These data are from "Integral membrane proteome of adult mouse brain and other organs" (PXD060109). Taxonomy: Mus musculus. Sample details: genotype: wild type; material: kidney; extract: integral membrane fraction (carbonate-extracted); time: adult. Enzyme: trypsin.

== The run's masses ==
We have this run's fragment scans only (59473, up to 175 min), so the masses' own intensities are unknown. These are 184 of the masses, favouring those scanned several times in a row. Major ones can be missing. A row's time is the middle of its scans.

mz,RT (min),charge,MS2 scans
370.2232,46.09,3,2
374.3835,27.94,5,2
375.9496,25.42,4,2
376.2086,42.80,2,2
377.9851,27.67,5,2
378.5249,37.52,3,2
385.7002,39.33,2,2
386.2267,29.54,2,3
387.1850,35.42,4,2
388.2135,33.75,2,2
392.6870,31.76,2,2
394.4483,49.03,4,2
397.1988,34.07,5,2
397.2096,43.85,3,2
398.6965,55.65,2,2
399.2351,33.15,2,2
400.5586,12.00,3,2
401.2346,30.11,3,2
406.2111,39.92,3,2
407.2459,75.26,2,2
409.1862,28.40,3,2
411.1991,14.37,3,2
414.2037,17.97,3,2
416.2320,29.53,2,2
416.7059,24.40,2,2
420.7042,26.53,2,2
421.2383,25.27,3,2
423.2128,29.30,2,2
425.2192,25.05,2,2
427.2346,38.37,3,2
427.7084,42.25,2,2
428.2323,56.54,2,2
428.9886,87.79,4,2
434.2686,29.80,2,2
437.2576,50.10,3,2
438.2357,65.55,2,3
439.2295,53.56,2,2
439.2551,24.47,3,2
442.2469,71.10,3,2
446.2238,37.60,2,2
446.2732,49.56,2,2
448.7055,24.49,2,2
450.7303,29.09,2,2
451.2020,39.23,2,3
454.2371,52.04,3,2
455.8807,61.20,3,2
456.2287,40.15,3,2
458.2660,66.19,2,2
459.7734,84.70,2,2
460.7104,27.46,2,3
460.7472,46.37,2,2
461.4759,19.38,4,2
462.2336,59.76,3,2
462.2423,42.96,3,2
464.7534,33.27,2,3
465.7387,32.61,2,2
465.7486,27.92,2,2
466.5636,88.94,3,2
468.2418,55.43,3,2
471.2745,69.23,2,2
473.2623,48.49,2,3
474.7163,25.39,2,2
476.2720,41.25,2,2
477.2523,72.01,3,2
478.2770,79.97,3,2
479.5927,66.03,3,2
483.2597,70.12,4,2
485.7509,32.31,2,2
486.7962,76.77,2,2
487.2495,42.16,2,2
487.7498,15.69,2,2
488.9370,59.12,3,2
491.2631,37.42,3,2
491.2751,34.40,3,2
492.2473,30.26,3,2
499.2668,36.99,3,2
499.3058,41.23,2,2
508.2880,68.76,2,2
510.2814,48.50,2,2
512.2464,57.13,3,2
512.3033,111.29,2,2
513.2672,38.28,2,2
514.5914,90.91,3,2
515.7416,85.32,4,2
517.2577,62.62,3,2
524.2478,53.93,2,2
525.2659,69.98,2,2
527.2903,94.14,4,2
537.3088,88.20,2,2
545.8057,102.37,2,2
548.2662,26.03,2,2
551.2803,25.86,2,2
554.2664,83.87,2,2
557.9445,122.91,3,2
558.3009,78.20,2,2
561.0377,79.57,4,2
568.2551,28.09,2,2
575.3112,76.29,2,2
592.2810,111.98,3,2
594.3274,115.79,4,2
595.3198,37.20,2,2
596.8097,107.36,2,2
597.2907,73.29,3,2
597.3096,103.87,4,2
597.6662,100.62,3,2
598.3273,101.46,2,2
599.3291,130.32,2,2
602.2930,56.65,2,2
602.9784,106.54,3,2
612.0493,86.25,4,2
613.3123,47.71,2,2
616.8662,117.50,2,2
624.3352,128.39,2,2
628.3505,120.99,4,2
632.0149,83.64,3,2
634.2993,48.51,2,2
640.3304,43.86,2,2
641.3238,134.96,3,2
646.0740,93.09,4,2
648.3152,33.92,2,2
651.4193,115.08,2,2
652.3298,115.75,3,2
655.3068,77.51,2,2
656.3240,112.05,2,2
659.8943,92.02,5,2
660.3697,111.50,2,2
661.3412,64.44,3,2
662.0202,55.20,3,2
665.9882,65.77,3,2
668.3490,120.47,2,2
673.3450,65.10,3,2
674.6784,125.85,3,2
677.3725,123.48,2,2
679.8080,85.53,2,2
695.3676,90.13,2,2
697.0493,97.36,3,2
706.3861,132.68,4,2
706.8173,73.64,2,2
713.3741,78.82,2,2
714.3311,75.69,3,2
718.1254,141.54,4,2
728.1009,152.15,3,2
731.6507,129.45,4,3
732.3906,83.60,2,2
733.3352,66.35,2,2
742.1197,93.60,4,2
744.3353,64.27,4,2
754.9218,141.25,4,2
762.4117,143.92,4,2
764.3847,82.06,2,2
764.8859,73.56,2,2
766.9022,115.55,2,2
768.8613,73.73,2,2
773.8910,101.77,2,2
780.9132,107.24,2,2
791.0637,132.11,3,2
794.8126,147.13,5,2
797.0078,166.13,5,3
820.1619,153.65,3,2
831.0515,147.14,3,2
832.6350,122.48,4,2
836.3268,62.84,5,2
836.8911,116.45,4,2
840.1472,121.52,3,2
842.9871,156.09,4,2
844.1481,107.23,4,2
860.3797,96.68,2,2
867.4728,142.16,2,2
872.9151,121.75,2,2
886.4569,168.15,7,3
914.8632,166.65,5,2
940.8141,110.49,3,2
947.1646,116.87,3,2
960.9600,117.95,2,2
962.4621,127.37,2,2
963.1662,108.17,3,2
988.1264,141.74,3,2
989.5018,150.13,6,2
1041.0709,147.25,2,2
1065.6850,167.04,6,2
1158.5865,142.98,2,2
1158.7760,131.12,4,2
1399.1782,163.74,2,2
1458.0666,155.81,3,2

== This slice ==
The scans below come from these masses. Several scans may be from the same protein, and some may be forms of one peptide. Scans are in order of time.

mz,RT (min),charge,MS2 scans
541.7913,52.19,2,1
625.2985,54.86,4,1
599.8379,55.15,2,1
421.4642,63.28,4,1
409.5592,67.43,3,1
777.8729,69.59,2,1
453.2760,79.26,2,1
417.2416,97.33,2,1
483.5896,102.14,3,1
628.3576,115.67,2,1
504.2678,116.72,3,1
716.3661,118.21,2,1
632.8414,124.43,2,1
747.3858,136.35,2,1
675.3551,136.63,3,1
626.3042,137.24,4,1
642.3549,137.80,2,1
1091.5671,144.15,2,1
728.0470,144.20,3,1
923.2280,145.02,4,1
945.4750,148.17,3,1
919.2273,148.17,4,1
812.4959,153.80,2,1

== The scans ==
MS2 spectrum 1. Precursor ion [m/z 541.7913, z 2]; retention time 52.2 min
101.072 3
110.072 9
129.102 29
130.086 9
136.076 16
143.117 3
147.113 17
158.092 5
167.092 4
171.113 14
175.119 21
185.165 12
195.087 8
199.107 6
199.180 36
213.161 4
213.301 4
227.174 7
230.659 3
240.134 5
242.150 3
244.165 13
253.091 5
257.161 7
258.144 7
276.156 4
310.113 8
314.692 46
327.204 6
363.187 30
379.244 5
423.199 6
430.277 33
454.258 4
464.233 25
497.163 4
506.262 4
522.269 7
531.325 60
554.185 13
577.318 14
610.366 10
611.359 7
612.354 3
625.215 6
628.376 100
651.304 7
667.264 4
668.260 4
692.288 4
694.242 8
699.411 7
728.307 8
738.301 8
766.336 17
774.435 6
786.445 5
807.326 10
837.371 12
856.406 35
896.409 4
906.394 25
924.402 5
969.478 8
Best match: IIKC(triox)LTSEK (fairly high)
From: Cytochrome P450 7B1 (Cyp7b1, Q60991)
Identified fragments: 129.102 y1-H2O; 130.086 y1-NH3; 147.113 y1; 199.180 a2; 227.174 b2; 258.144 y2-H2O; 276.156 y2; 363.187 y3; 464.233 y4; 506.262 b4; 577.318 y5; 728.307 y6; 856.406 y7; 969.478 y8

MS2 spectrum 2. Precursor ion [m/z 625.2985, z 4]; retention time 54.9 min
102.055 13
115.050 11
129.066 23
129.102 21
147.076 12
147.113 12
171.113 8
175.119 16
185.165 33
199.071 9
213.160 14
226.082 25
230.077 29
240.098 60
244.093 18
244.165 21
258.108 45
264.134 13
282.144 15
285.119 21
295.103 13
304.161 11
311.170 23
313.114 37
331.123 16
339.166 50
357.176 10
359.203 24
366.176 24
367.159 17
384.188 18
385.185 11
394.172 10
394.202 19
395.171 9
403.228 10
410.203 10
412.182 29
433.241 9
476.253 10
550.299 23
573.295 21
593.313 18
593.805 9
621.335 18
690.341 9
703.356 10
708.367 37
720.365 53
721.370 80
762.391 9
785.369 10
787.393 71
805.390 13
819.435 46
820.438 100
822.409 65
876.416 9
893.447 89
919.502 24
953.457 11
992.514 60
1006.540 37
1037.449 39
Best match: GGDMSEEKPVDPAPTTVPDGENKK (fairly high)
From: Thioredoxin-related transmembrane protein 2 (Tmx2, Q9D710)
Identified fragments: 102.055 imm E; 115.050 b2; 129.102 y1-H2O; 147.113 y1; 230.077 b3; 394.202 y7 2+; 593.313 y11 2+; 690.341 y6; 787.393 y7
Probably mixed in: ENSVVFNNTPK, charge 2, m/z 624.81; its peaks: 244.093 b2; 244.165 y2; 331.123 b3; 573.295 y5; 720.365 y6; 819.435 y7

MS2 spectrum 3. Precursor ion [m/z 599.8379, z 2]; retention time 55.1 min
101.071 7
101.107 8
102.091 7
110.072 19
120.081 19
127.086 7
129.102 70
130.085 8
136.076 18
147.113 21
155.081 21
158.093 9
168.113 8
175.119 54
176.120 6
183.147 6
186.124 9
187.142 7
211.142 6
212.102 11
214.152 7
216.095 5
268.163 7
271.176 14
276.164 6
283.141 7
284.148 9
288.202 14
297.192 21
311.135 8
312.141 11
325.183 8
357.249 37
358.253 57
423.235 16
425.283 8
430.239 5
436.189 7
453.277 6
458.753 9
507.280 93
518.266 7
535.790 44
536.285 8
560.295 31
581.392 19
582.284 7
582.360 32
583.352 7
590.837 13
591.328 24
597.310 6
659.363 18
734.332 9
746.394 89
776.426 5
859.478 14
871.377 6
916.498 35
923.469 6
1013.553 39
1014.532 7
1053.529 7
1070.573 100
Best match: KGPGISVHFTR (high)
From: Cytochrome P450 7B1 (Cyp7b1, Q60991)
Identified fragments: 101.107 a1; 110.072 imm H; 120.081 imm F; 127.086 internal GP-CO; 155.081 internal GP; 158.093 y1-NH3; 168.113 b2-H2O; 175.119 y1; 176.120 y1 isotope; 186.124 b2; 212.102 internal GPG; 276.164 y2; 423.235 y3; 430.239 y7 2+; 453.277 b5; 458.753 y8 2+; 507.280 y9 2+; 535.790 y10 2+; 560.295 y4; 590.837 parent-H2O 2+; 591.328 parent-NH3 2+; 659.363 y5; 746.394 y6; 859.478 y7; 916.498 y8; 1013.553 y9; 1070.573 y10

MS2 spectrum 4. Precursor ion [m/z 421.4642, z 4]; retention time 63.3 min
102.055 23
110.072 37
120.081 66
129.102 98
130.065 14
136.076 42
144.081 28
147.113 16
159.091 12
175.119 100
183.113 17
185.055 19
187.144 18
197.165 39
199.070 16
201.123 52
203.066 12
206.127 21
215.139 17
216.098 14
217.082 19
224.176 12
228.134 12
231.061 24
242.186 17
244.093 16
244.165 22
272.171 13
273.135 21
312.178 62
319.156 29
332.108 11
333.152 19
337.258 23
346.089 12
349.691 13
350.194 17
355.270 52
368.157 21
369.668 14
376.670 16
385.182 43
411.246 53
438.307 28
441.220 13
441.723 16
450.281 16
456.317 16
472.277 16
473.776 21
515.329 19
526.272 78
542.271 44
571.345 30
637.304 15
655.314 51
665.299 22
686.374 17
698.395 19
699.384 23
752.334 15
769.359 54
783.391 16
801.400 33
Best match: KLLTDDDLNEDVHR (high)
From: Cytochrome P450 7B1 (Cyp7b1, Q60991)
Identified fragments: 102.055 imm E; 110.072 imm H; 175.119 y1; 187.144 internal LT-CO; 199.070 internal TD-H2O; 203.066 internal DD-CO; 206.127 y3 2+; 215.139 internal LT; 216.098 internal NE-CO; 217.082 internal TD; 224.176 b2-H2O; 228.134 internal LN; 231.061 internal DD; 242.186 b2; 244.093 internal NE; 312.178 y2; 319.156 y5-H2O 2+; 332.108 internal TDD; 337.258 b3-H2O; 346.089 internal DDD; 355.270 b3; 376.670 y6-NH3 2+; 385.182 y6 2+; 411.246 y3; 438.307 b4-H2O; 441.723 y7 2+; 456.317 b4; 526.272 y4; 571.345 b5; 637.304 y5-H2O; 655.314 y5; 686.374 b6; 752.334 y6-NH3; 769.359 y6; 783.391 b7-H2O; 801.400 b7

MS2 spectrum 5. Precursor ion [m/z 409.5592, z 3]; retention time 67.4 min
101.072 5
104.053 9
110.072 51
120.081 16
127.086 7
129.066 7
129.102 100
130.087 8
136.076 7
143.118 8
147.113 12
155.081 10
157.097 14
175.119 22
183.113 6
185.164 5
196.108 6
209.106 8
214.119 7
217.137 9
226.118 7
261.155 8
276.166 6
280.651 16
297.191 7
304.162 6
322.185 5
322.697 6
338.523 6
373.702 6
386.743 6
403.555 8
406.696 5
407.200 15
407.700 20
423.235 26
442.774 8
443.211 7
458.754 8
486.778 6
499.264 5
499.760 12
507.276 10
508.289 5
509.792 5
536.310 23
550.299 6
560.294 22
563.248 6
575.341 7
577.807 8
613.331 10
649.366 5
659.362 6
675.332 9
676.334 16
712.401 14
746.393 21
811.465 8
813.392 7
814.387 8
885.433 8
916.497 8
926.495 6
Against scan 3, the neutral mass is about 27.99 Da heavier. The peaks in common include scan 3's y2, y3, y4, y5, y6, y8, y8 2+ and y9 2+. Shifted by that mass: scan 3's b2 to 214.119.
Best match: (fo)-KGPGISVHFTR (medium)
From: Cytochrome P450 7B1 (Cyp7b1, Q60991), if the peptide is right
Identified fragments: 110.072 imm H; 120.081 imm F; 127.086 internal GP-CO; 129.102 a1; 155.081 internal GP; 157.097 b1; 175.119 y1; 196.108 b2-H2O; 214.119 b2; 276.166 y2; 280.651 y4 2+; 338.523 y9 3+; 373.702 y6 2+; 403.555 parent-H2O 3+; 423.235 y3; 458.754 y8 2+; 507.276 y9 2+; 550.299 b6-H2O; 560.294 y4; 649.366 b7-H2O; 659.362 y5; 746.393 y6; 916.497 y8

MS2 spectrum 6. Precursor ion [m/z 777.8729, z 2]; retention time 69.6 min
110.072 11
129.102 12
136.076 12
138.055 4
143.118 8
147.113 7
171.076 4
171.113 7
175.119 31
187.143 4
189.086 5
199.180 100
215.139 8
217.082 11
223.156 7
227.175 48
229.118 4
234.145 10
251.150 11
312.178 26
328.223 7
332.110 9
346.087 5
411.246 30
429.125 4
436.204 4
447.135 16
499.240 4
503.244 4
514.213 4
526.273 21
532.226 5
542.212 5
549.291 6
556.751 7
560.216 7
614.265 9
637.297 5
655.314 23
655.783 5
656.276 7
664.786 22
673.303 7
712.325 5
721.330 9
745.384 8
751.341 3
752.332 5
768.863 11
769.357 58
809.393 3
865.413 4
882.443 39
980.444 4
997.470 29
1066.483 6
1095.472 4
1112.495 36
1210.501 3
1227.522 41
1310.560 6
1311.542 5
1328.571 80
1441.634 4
Relative to scan 4, this peptide measures about 128.10 Da lighter. Shared peaks include that scan's y1, y2, y3, y4, y5 and y6. Moved by the same mass: scan 4's b3 to 227.175 (b2 here), b4 to 328.223 (b3 here), b7 to 673.303 (b6 here).
Best match: LLTDDDLNEDVHR (high)
From: Cytochrome P450 7B1 (Cyp7b1, Q60991)
Identified fragments: 110.072 imm H; 175.119 y1; 187.143 internal LT-CO; 189.086 internal TD-CO; 199.180 a2; 215.139 internal LT; 217.082 internal TD; 227.175 b2; 229.118 internal DL; 312.178 y2; 328.223 b3; 332.110 internal TDD; 346.087 internal DDD; 411.246 y3; 447.135 internal TDDD; 499.240 y8 2+; 526.273 y4; 556.751 y9 2+; 614.265 y10 2+; 655.314 y5; 655.783 y11-H2O 2+; 656.276 y11-NH3 2+; 664.786 y11 2+; 673.303 b6; 712.325 y12-H2O 2+; 721.330 y12 2+; 751.341 y6-H2O; 752.332 y6-NH3; 768.863 parent-H2O 2+; 769.357 y6; 865.413 y7-NH3; 882.443 y7; 980.444 y8-NH3; 997.470 y8; 1095.472 y9-NH3; 1112.495 y9; 1210.501 y10-NH3; 1227.522 y10; 1310.560 y11-H2O; 1311.542 y11-NH3; 1328.571 y11

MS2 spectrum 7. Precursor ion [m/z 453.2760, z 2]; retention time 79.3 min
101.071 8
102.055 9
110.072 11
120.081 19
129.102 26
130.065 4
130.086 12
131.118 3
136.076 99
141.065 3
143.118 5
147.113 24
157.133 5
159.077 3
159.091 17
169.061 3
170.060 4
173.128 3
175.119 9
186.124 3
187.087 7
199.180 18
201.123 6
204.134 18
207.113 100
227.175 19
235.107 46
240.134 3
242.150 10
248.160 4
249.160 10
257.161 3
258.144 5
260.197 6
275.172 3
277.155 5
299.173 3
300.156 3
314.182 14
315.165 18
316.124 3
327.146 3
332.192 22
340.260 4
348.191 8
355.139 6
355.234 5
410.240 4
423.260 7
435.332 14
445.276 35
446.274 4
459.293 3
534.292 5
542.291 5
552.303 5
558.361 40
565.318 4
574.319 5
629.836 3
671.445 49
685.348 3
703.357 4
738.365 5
Best match: AYLLLQGK (high)
From: Cytochrome P450 7B1 (Cyp7b1, Q60991)
Identified fragments: 101.071 imm Q; 129.102 y1-H2O; 130.086 y1-NH3; 136.076 imm Y; 147.113 y1; 186.124 y2-H2O; 199.180 internal LL-CO; 204.134 y2; 207.113 a2; 227.175 internal LL; 235.107 b2; 242.150 internal LQ; 249.160 internal YL-CO; 277.155 internal YL; 299.173 internal LQG; 314.182 y3-H2O; 315.165 y3-NH3; 332.192 y3; 340.260 internal LLL; 348.191 b3; 355.234 internal LLQ; 445.276 y4; 558.361 y5; 671.445 y6

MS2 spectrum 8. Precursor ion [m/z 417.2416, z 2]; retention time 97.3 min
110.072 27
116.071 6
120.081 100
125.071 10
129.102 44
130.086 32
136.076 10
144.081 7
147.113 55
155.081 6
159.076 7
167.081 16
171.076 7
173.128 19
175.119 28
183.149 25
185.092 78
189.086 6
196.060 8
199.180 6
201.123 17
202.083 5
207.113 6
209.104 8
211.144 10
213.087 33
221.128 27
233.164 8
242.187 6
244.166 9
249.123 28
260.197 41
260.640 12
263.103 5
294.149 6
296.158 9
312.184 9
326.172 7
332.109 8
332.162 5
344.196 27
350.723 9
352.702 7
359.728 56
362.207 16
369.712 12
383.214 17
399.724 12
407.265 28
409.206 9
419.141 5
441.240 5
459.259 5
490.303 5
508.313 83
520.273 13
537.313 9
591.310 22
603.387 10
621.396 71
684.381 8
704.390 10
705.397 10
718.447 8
Best match: DPLTFLK (high)
From: Cytochrome P450 7B1 (Cyp7b1, Q60991)
Identified fragments: 120.081 imm F; 129.102 y1-H2O; 130.086 y1-NH3; 147.113 y1; 183.149 internal PL-CO; 185.092 a2; 211.144 internal PL; 213.087 b2; 221.128 internal TF-CO; 242.187 y2-H2O; 249.123 internal TF; 260.197 y2; 326.172 b3; 344.196 internal LTF-H2O; 350.723 y6-H2O 2+; 359.728 y6 2+; 362.207 internal LTF; 407.265 y3; 409.206 b4-H2O; 459.259 internal PLTF; 490.303 y4-H2O; 508.313 y4; 603.387 y5-H2O; 621.396 y5; 718.447 y6
Probably mixed in: LSTDDLNSLIAHAHR, charge 4, m/z 416.47; its peaks: 175.119 y1; 201.123 b2; 383.214 y3; 520.273 y4; 591.310 y5; 704.390 y6

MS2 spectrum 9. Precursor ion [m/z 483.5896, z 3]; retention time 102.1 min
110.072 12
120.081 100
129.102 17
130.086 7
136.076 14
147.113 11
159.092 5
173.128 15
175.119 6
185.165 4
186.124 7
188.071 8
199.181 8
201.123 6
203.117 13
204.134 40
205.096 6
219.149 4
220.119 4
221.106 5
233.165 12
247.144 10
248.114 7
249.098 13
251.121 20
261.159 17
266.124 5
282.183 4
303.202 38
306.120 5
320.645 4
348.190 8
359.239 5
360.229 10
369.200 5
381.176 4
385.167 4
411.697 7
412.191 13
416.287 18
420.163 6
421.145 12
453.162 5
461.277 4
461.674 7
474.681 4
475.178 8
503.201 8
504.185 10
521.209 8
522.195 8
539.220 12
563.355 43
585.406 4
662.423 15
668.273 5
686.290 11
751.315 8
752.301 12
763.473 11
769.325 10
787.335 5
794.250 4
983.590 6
Best match: QHGDTFTVFLVGK (high)
From: Cytochrome P450 7B1 (Cyp7b1, Q60991)
Identified fragments: 110.072 imm H; 120.081 imm F; 129.102 y1-H2O; 130.086 y1-NH3; 147.113 y1; 173.128 internal TV-CO; 186.124 y2-H2O; 201.123 internal TV; 204.134 y2; 219.149 internal VF-CO; 233.165 internal FL-CO; 247.144 internal VF; 248.114 b2-H2O; 249.098 b2-NH3; 261.159 internal FL; 266.124 b2; 282.183 y5 2+; 303.202 y3; 306.120 b3-NH3; 348.190 internal FTV; 360.229 internal VFL; 385.167 b7-H2O 2+; 416.287 y4; 420.163 b4-H2O; 421.145 b4-NH3; 461.277 internal TVFL; 521.209 b5-H2O; 522.195 b5-NH3; 539.220 b5; 563.355 y5; 662.423 y6; 668.273 b6-H2O; 686.290 b6; 763.473 y7; 769.325 b7-H2O; 787.335 b7

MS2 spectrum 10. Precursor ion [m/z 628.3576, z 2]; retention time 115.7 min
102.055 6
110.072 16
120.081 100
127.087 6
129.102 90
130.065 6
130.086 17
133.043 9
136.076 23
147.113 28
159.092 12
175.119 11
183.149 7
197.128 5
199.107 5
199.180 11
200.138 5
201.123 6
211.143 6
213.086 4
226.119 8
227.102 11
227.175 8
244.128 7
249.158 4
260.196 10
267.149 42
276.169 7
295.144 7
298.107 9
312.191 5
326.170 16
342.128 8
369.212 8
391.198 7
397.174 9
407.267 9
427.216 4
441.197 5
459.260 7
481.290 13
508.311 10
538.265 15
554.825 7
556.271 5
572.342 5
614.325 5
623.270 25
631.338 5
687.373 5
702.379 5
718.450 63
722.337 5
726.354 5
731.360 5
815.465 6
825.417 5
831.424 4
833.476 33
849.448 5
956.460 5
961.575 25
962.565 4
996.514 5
Compared with scan 8, this peptide measures about 422.23 Da heavier. The peaks in common include scan 8's y1, y2, y3, y4 and y6.
Best match: FFKDPLTFLK (high)
From: Cytochrome P450 7B1 (Cyp7b1, Q60991)
Identified fragments: 120.081 imm F; 129.102 y1-H2O; 130.086 y1-NH3; 147.113 y1; 183.149 internal PL-CO; 211.143 internal PL; 213.086 internal DP; 244.128 internal KD; 260.196 y2; 267.149 a2; 276.169 internal FK; 295.144 b2; 312.191 internal PLT; 326.170 internal DPL; 391.198 internal FKD; 407.267 y3; 427.216 internal DPLT; 459.260 internal PLTF; 481.290 y8 2+; 508.311 y4; 538.265 b4; 554.825 y9 2+; 572.342 internal PLTFL; 718.450 y6; 815.465 y7-H2O; 833.476 y7; 849.448 b7; 961.575 y8; 996.514 b8

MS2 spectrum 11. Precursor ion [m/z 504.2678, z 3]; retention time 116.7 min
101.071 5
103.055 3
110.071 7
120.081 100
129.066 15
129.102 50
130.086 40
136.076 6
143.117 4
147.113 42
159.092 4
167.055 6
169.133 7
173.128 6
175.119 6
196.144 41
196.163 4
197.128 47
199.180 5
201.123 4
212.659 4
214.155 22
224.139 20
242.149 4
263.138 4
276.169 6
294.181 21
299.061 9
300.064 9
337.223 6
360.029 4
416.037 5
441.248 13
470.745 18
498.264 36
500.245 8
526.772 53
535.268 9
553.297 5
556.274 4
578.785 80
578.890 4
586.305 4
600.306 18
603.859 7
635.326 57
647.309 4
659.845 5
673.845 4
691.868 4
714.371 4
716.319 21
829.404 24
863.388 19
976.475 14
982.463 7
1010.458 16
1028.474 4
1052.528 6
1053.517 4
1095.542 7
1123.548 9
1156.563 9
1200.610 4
Best match: QIISELRDDFFK (high)
From: Cytochrome P450 7B1 (Cyp7b1, Q60991)
Identified fragments: 101.071 a1; 120.081 imm F; 129.102 y1-H2O; 130.086 y1-NH3; 147.113 y1; 173.128 internal IS-CO; 201.123 internal IS; 214.155 a2; 224.139 b2-H2O; 242.149 b2; 276.169 y2-H2O; 294.181 y2; 337.223 b3-H2O; 441.248 y3; 470.745 y7 2+; 498.264 parent-H2O 3+; 500.245 internal LRDD; 526.772 b9-H2O 2+; 535.268 y8 2+; 553.297 b5-H2O; 556.274 y4; 578.785 y9 2+; 600.306 b10-H2O 2+; 635.326 y10 2+; 673.845 b11-H2O 2+; 691.868 y11 2+; 1052.528 b9-H2O; 1053.517 b9-NH3; 1156.563 y9

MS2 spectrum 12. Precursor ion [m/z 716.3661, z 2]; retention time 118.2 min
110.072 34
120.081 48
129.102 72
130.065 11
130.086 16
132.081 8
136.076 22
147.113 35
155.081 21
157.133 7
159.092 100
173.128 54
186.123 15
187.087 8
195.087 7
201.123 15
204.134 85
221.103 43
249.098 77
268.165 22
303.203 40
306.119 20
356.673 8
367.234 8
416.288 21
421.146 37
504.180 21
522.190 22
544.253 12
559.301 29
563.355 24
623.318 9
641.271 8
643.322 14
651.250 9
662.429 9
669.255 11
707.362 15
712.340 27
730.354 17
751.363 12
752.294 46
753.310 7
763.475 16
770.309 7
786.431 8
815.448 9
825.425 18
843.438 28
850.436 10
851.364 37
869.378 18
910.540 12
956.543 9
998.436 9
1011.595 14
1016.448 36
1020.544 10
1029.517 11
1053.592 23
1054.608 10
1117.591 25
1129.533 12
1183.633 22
Against scan 9, this peptide measures about 17.03 Da lighter. Recurring here: that scan's y1, y2, y3, y4, y5, y6 and y7. Moved by the same mass: scan 9's b2 to 249.098, b5 to 522.190, b6 to 669.255, b7 to 770.309.
Best match: (pyro)-QHGDTFTVFLVGK (high)
From: Cytochrome P450 7B1 (Cyp7b1, Q60991)
Identified fragments: 110.072 imm H; 120.081 imm F; 129.102 y1-H2O; 130.086 y1-NH3; 147.113 y1; 173.128 internal TV-CO; 186.123 y2-H2O; 195.087 internal HG; 201.123 internal TV; 204.134 y2; 221.103 a2; 249.098 b2; 303.203 y3; 306.119 b3; 416.288 y4; 421.146 b4; 504.180 b5-H2O; 522.190 b5; 563.355 y5; 641.271 a6; 651.250 b6-H2O; 662.429 y6; 669.255 b6; 707.362 parent-H2O 2+; 752.294 b7-H2O; 763.475 y7; 770.309 b7; 851.364 b8-H2O; 869.378 b8; 910.540 y8; 998.436 b9-H2O; 1011.595 y9; 1016.448 b9; 1129.533 b10; 1183.633 y11

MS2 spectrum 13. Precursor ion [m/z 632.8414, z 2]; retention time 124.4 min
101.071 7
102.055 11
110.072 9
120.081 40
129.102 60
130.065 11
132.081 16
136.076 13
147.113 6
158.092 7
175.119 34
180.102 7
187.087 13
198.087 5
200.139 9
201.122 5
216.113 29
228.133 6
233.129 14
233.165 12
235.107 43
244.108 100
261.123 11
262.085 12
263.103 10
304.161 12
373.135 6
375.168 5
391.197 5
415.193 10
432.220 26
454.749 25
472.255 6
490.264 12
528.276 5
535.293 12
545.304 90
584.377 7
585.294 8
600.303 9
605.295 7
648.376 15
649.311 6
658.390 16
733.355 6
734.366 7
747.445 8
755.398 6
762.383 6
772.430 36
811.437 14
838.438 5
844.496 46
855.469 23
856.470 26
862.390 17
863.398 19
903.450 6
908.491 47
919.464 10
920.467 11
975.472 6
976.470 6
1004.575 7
Best match: GWLPYLGM(ox)ALK (high)
From: Cytochrome P450 7B1 (Cyp7b1, Q60991)
Identified fragments: 129.102 y1-H2O; 136.076 imm Y; 147.113 y1; 216.113 a2; 244.108 b2; 454.749 y8 2+; 535.293 y5; 584.377 y6-CH4SO; 648.376 y6; 747.445 y7-CH4SO; 811.437 y7; 844.496 y8-CH4SO; 908.491 y8
Probably mixed in: DFKVDQEIM(ox)NIIQER, charge 3, m/z 631.98; its peaks: 175.119 y1; 263.103 b2; 304.161 y2; 391.197 b3; 432.220 y3; 490.264 b4; 545.304 y4; 605.295 b5; 658.390 y5; 733.355 b6; 772.430 y6; 862.390 b7; 919.464 y7; 975.472 b8

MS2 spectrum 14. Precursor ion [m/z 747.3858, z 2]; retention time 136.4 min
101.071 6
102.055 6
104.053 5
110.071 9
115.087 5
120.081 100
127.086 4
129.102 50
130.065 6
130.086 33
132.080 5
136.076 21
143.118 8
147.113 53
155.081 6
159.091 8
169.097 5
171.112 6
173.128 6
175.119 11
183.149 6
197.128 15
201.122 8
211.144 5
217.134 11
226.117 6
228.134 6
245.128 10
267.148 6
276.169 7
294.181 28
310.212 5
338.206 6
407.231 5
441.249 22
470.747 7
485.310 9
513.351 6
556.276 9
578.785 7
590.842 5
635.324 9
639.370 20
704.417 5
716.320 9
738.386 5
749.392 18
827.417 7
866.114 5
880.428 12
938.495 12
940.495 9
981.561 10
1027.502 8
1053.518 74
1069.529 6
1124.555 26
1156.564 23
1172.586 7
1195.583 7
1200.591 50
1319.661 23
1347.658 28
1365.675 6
Relative to scan 11, the neutral mass is about 17.02 Da lighter. Recurring here: that scan's y1, y2, y3, y4, y7 2+, y9, y9 2+ and y10 2+.
Best match: (pyro)-QIISELRDDFFK (high)
From: Cytochrome P450 7B1 (Cyp7b1, Q60991)
Identified fragments: 101.071 imm Q; 102.055 imm E; 120.081 imm F; 129.102 y1-H2O; 130.086 y1-NH3; 147.113 y1; 173.128 internal IS-CO; 197.128 a2; 201.122 internal IS; 276.169 y2-H2O; 294.181 y2; 310.212 a3; 338.206 b3; 407.231 b4-H2O; 441.249 y3; 470.747 y7 2+; 556.276 y4; 578.785 y9 2+; 635.324 y10 2+; 738.386 parent-H2O 2+; 938.495 b8; 940.495 y7; 1053.518 b9; 1069.529 y8; 1156.564 y9; 1172.586 a10; 1200.591 b10; 1319.661 a11; 1347.658 b11

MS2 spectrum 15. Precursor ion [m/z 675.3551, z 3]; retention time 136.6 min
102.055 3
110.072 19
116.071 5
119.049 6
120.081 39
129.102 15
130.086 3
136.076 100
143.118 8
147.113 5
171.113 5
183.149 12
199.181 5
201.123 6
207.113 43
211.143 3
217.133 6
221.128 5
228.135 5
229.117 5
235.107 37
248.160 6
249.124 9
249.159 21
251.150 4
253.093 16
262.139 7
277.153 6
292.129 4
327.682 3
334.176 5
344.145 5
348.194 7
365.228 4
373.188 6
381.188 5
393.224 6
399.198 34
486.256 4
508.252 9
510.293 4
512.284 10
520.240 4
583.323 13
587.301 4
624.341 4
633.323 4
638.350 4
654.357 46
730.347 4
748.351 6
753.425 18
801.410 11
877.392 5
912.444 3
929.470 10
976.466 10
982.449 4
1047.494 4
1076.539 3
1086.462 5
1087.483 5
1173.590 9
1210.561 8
Best match: YITFVLNPFQYQYVTK (high)
From: Cytochrome P450 7B1 (Cyp7b1, Q60991)
Identified fragments: 116.071 y2-NH3 2+; 120.081 imm F; 129.102 y1-H2O; 130.086 y1-NH3; 136.076 imm Y; 147.113 y1; 248.160 y2; 249.159 a2; 277.153 b2; 348.194 internal TFV; 373.188 internal PFQ; 510.293 y4; 587.301 y9 2+; 624.341 b5; 638.350 y5; 801.410 y6; 912.444 y7-NH3; 929.470 y7; 1076.539 y8; 1173.590 y9
Probably mixed in: YAVEDFKEIDPIFGTM(ox)KDFENLVAAIHDK, charge 5, m/z 675.14; its peaks: 235.107 b2; 262.139 y2; 334.176 b3; 399.198 y3; 512.284 y4; 583.323 y5; 654.357 y6; 753.425 y7; 982.449 b8; 1210.561 b10

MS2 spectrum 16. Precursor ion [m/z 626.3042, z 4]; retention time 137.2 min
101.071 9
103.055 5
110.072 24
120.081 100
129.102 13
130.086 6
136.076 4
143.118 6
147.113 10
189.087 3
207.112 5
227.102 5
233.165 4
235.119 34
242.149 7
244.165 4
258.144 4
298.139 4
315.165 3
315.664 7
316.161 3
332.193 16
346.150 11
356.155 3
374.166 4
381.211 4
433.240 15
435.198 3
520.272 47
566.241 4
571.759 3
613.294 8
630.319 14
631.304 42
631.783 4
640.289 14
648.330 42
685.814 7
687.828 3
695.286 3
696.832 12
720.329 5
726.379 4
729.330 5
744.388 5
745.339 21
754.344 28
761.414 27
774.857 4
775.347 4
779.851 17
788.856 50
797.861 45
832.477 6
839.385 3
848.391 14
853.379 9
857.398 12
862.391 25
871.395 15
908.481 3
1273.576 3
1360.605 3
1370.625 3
Best match: HPEAMEALRDEIDSFLQSTGQK (high)
From: Cytochrome P450 7B1 (Cyp7b1, Q60991)
Identified fragments: 101.071 imm Q; 110.072 imm H; 120.081 imm F; 129.102 y1-H2O; 130.086 y1-NH3; 147.113 y1; 189.087 internal ST; 227.102 internal PE; 235.119 b2; 242.149 internal LQ; 258.144 y2-NH3; 298.139 internal PEA; 315.165 y3-NH3; 315.664 y6-H2O 2+; 332.193 y3; 346.150 b3-H2O; 374.166 internal QSTG; 381.211 y7 2+; 433.240 y4; 435.198 b4; 520.272 y5; 566.241 b5; 630.319 y6-H2O; 631.304 y6-NH3; 631.783 b11-NH3 2+; 640.289 b11 2+; 648.330 y6; 687.828 b12-H2O 2+; 695.286 b6; 696.832 b12 2+; 744.388 y7-NH3; 745.339 b13-H2O 2+; 754.344 b13 2+; 761.414 y7; 788.856 b14-H2O 2+; 797.861 b14 2+; 862.391 b15-H2O 2+; 871.395 b15 2+; 908.481 y8

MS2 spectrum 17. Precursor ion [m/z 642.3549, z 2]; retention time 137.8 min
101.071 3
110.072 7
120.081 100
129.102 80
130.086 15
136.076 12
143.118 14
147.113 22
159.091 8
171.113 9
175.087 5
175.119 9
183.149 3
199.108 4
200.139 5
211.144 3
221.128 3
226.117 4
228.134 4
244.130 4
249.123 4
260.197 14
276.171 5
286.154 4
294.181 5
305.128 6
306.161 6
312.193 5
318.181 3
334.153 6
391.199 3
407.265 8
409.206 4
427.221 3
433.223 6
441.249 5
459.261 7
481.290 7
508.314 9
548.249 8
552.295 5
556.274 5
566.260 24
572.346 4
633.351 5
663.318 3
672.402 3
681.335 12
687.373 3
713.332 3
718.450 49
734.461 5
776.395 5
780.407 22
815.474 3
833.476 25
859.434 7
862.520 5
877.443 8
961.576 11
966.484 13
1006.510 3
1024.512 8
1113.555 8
Against scan 10, this peptide measures about 27.99 Da heavier. Shared peaks include scan 10's y1, y2, y3, y4, y6, y7, y8 and y8 2+. Moved by the same mass: scan 10's b4 to 566.260, b7 to 877.443, b8 to 1024.512.
Best match: (fo)-FFKDPLTFLK (medium)
From: Cytochrome P450 7B1 (Cyp7b1, Q60991), if the peptide is right
Identified fragments: 120.081 imm F; 129.102 y1-H2O; 130.086 y1-NH3; 147.113 y1; 183.149 internal PL-CO; 211.144 internal PL; 221.128 internal TF-CO; 244.130 internal KD; 249.123 internal TF; 260.197 y2; 276.171 internal FK; 294.181 internal PLT-H2O; 305.128 b2-H2O; 312.193 internal PLT; 391.199 internal FKD; 407.265 y3; 427.221 internal DPLT; 433.223 b3-H2O; 459.261 internal PLTF; 481.290 y8 2+; 508.314 y4; 548.249 b4-H2O; 566.260 b4; 572.346 internal PLTFL; 633.351 parent-H2O 2+; 663.318 b5; 718.450 y6; 776.395 b6; 815.474 y7-H2O; 833.476 y7; 859.434 b7-H2O; 877.443 b7; 961.576 y8; 1006.510 b8-H2O; 1024.512 b8

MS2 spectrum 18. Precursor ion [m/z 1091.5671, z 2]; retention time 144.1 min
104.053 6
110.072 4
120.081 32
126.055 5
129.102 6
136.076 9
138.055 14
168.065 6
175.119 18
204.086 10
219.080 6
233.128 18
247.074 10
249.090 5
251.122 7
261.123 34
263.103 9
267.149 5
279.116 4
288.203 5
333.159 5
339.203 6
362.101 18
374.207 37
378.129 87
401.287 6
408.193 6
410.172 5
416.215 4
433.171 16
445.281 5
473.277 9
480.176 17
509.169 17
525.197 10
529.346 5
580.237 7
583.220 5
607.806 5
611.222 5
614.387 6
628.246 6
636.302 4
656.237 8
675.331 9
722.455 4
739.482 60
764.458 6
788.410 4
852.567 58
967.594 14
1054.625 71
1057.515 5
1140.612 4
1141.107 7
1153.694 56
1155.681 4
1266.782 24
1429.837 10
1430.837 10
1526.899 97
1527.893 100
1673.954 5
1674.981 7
Best match: FDDMFPYLVSDIPIQLLR (high)
From: Cytochrome P450 7B1 (Cyp7b1, Q60991)
Identified fragments: 104.053 imm M; 120.081 imm F; 136.076 imm Y; 175.119 y1; 219.080 internal DM-CO; 233.128 internal PY-CO; 247.074 internal DM; 251.122 internal MF-CO; 261.123 internal PY; 263.103 b2; 279.116 internal MF; 288.203 y2; 339.203 internal PIQ; 362.101 internal DDM; 374.207 internal PYL; 378.129 b3; 401.287 y3; 408.193 internal FPY; 473.277 internal PYLV; 509.169 b4; 529.346 y4; 628.246 a5; 656.237 b5; 675.331 internal PYLVSD; 722.455 y6-NH3; 739.482 y6; 852.567 y7; 967.594 y8; 1054.625 y9; 1153.694 y10; 1266.782 y11; 1429.837 y12; 1430.837 y12 isotope; 1526.899 y13; 1527.893 y13 isotope; 1673.954 y14

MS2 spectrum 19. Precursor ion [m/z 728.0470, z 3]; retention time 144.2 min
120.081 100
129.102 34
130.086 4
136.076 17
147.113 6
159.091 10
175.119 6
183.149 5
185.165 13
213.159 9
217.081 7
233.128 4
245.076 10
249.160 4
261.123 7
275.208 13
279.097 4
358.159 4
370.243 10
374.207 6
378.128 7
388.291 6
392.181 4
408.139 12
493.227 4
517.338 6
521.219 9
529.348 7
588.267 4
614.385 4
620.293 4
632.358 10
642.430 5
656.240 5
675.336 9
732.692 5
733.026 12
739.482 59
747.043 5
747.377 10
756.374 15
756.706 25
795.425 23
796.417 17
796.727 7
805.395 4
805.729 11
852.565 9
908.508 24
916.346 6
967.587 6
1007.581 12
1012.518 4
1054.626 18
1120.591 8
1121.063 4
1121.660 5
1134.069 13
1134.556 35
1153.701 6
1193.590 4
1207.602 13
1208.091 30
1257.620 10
The same neutral mass as scan 18, at another charge and at about the same time. The peaks in common include that scan's b5, y1, y4, y6, y7, y8, y9 and y10.
Best match: FDDMFPYLVSDIPIQLLR (high)
From: Cytochrome P450 7B1 (Cyp7b1, Q60991)
Identified fragments: 120.081 imm F; 136.076 imm Y; 175.119 y1; 370.243 y6 2+; 374.207 internal PYL; 378.128 b3; 529.348 y4; 642.430 y5; 656.240 b5; 675.336 internal PYLVSD; 739.482 y6; 852.565 y7; 916.346 b7; 967.587 y8; 1054.626 y9; 1153.701 y10

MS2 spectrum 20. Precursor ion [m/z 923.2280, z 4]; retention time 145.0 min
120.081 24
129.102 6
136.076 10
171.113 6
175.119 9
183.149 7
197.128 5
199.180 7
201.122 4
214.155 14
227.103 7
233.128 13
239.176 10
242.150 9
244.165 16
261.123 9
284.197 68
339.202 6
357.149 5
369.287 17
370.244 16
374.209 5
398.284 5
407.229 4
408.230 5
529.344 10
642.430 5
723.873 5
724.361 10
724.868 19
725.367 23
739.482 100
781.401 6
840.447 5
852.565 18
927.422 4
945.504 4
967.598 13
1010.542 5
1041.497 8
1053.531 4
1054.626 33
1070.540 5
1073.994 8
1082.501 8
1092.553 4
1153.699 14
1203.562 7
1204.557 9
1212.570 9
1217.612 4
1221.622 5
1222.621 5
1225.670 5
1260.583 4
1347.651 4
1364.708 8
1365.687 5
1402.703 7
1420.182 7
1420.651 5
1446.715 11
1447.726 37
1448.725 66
Relative to scan 18, the neutral mass is about 1507.76 Da heavier. Shared peaks include scan 18's y1, y4, y6, y7, y8, y9 and y10.
Best match: QIISELRDDFFKFDDM(ox)FPYLVSDIPIQLLR (fairly high)
From: Cytochrome P450 7B1 (Cyp7b1, Q60991)
Identified fragments: 120.081 imm F; 136.076 imm Y; 175.119 y1; 201.122 internal IS; 214.155 a2; 233.128 internal PY-CO; 242.150 b2; 261.123 internal PY; 339.202 internal PIQ; 370.244 y6 2+; 374.209 internal PYL; 529.344 y4; 642.430 y5; 739.482 y6; 852.565 y7; 967.598 y8; 1053.531 b9-NH3; 1054.626 y9; 1070.540 b9; 1073.994 b17-NH3 2+; 1082.501 b17 2+; 1153.699 y10; 1203.562 b19-H2O 2+; 1212.570 b19 2+; 1217.612 b10; 1260.583 b20-NH3 2+; 1347.651 b11-NH3; 1364.708 b11

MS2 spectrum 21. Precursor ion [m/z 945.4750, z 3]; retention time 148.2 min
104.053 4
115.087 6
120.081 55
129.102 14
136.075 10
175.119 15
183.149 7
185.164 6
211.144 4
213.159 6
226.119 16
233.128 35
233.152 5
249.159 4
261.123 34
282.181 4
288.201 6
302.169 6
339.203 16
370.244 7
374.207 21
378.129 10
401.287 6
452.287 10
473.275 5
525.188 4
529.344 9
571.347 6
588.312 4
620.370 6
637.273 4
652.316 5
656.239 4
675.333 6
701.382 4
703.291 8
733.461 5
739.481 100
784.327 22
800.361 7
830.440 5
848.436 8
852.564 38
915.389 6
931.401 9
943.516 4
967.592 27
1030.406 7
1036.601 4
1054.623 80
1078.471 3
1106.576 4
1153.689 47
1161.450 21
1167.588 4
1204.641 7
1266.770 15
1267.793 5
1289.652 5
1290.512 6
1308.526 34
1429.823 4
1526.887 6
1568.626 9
Compared with scan 18, the neutral mass is about 652.28 Da heavier. The peaks in common include that scan's y6, y7, y8, y9, y10, y11, y12 and y13. Shifted by that mass: scan 18's b2 to 915.389 (b7 here), b3 to 1030.406 (b8 here), b4 to 1161.450 (b9 here), b5 to 1308.526 (b10 here).
Best match: DDFFKFDDMFPYLVSDIPIQLLR (high)
From: Cytochrome P450 7B1 (Cyp7b1, Q60991)
Identified fragments: 104.053 imm M; 120.081 imm F; 136.075 imm Y; 175.119 y1; 183.149 internal IP-CO; 185.164 internal LV-CO; 211.144 internal IP; 213.159 internal LV; 233.128 internal PY-CO; 261.123 internal PY; 288.201 y2; 339.203 internal PIQ; 370.244 y6 2+; 374.207 internal PYL; 378.129 b3; 401.287 y3; 452.287 internal IPIQ; 473.275 internal PYLV; 529.344 y4; 675.333 internal PYLVSD; 703.291 b11 2+; 739.481 y6; 800.361 b6; 852.564 y7; 915.389 b7; 967.592 y8; 1030.406 b8; 1036.601 y9-H2O; 1054.623 y9; 1153.689 y10; 1161.450 b9; 1266.770 y11; 1290.512 b10-H2O; 1308.526 b10; 1429.823 y12; 1526.887 y13; 1568.626 b12

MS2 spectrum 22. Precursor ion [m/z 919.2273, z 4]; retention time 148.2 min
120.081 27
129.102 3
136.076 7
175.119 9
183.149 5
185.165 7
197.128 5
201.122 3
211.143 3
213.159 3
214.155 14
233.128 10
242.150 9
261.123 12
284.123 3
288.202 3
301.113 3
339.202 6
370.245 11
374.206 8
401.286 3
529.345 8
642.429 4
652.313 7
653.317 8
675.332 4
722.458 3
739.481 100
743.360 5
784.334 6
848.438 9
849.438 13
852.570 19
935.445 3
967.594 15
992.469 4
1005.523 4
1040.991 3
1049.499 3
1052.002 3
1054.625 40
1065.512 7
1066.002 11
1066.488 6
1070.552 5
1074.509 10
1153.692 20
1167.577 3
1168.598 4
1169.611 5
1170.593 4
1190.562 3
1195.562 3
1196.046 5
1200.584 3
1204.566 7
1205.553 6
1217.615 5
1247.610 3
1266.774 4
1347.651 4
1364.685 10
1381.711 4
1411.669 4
Compared with scan 20, this peptide measures about 16.00 Da lighter. The peaks in common include that scan's y4, y5, y6, y6 2+, y7, y8, y9 and y10. Shifted by that mass, divided by the ion's charge: scan 20's b17 2+ to 1074.509, b19 2+ to 1204.566.
Best match: QIISELRDDFFKFDDMFPYLVSDIPIQLLR (high)
From: Cytochrome P450 7B1 (Cyp7b1, Q60991)
Identified fragments: 120.081 imm F; 136.076 imm Y; 175.119 y1; 183.149 internal IP-CO; 185.165 internal LV-CO; 201.122 internal IS; 211.143 internal IP; 213.159 internal LV; 214.155 a2; 233.128 internal PY-CO; 242.150 b2; 261.123 internal PY; 288.202 y2; 339.202 internal PIQ; 370.245 y6 2+; 374.206 internal PYL; 401.286 y3; 529.345 y4; 642.429 y5; 675.332 internal PYLVSD; 722.458 y6-NH3; 739.481 y6; 852.570 y7; 935.445 b15 2+; 967.594 y8; 992.469 b16-NH3 2+; 1054.625 y9; 1065.512 b17-H2O 2+; 1066.002 b17-NH3 2+; 1070.552 b9; 1074.509 b17 2+; 1153.692 y10; 1195.562 b19-H2O 2+; 1196.046 b19-NH3 2+; 1200.584 b10-NH3; 1204.566 b19 2+; 1217.615 b10; 1266.774 y11; 1347.651 b11-NH3; 1364.685 b11; 1411.669 b23 2+

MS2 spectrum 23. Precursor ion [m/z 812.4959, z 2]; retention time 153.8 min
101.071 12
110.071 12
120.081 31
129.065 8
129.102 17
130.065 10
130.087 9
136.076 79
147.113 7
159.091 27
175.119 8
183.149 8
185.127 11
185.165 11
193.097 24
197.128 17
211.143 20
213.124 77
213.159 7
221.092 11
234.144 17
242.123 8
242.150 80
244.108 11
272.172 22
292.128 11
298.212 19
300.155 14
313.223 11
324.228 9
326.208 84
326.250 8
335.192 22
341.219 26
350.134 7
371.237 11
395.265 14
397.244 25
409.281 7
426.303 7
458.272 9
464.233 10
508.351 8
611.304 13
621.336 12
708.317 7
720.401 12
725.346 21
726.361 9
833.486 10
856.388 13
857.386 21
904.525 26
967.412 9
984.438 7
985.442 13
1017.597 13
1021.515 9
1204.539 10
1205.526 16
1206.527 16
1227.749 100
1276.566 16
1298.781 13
Best match: (ac)-AVLAPLIALVYSVPR (high)
From: Thioredoxin-related transmembrane protein 2 (Tmx2, Q9D710)
Identified fragments: 136.076 imm Y; 175.119 y1; 183.149 internal PL-CO; 185.127 a2; 185.165 internal VL-CO; 197.128 internal VP; 211.143 internal PL; 213.124 b2; 213.159 internal VL; 272.172 y2; 298.212 a3; 324.228 internal PLI; 326.208 b3; 371.237 y3; 395.265 internal LAPL; 397.244 b4; 458.272 y4; 508.351 internal PLIAL; 621.336 y5; 720.401 y6; 833.486 y7; 904.525 y8; 1227.749 y11; 1298.781 y12
Probably mixed in: GALVLGYEGWLAGYQMNFETSK, charge 3, m/z 812.06; its peaks: 129.065 b2; 147.113 y1; 234.144 y2; 242.150 b3; 335.192 y3; 341.219 b4; 464.233 y4; 611.304 y5; 725.346 y6; 856.388 y7; 984.438 y8

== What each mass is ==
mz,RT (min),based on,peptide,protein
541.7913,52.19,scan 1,IIKC(triox)LTSEK,Cyp7b1
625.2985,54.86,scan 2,GGDMSEEKPVDPAPTTVPDGENKK,Tmx2
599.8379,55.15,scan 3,KGPGISVHFTR,Cyp7b1
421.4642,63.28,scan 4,KLLTDDDLNEDVHR,Cyp7b1
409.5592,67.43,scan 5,(fo)-KGPGISVHFTR (uncertain),"Cyp7b1, if the peptide is right"
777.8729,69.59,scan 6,LLTDDDLNEDVHR,Cyp7b1
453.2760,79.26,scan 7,AYLLLQGK,Cyp7b1
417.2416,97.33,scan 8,DPLTFLK,Cyp7b1
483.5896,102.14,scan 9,QHGDTFTVFLVGK,Cyp7b1
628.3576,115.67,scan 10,FFKDPLTFLK,Cyp7b1
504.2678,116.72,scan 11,QIISELRDDFFK,Cyp7b1
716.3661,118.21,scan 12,(pyro)-QHGDTFTVFLVGK,Cyp7b1
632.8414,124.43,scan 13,GWLPYLGM(ox)ALK,Cyp7b1
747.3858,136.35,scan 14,(pyro)-QIISELRDDFFK,Cyp7b1
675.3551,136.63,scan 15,YITFVLNPFQYQYVTK,Cyp7b1
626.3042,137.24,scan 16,HPEAMEALRDEIDSFLQSTGQK,Cyp7b1
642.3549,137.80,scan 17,(fo)-FFKDPLTFLK (uncertain),"Cyp7b1, if the peptide is right"
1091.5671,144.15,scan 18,FDDMFPYLVSDIPIQLLR,Cyp7b1
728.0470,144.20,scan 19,FDDMFPYLVSDIPIQLLR,Cyp7b1
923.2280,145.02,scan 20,QIISELRDDFFKFDDM(ox)FPYLVSDIPIQLLR,Cyp7b1
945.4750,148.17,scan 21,DDFFKFDDMFPYLVSDIPIQLLR,Cyp7b1
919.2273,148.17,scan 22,QIISELRDDFFKFDDMFPYLVSDIPIQLLR,Cyp7b1
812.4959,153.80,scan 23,(ac)-AVLAPLIALVYSVPR,Tmx2

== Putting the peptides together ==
- Scans 1, 3, 4, 6, 7, 8, 9, 10, 11, 12, 13, 14, 15, 16, 18, 19, 20, 21 and 22: 15 peptides of Cytochrome P450 7B1 (Cyp7b1, Q60991). These scans cover residues 49-69, 74-102, 125-146, 205-234, 243-251 and 309-341 of its 507 residues. Scans 5 and 17 may belong here too.
- Scans 2 and 23: 2 peptides of Thioredoxin-related transmembrane protein 2 (Tmx2, Q9D710). These scans cover residues 2-16 and 270-293 of its 295 residues.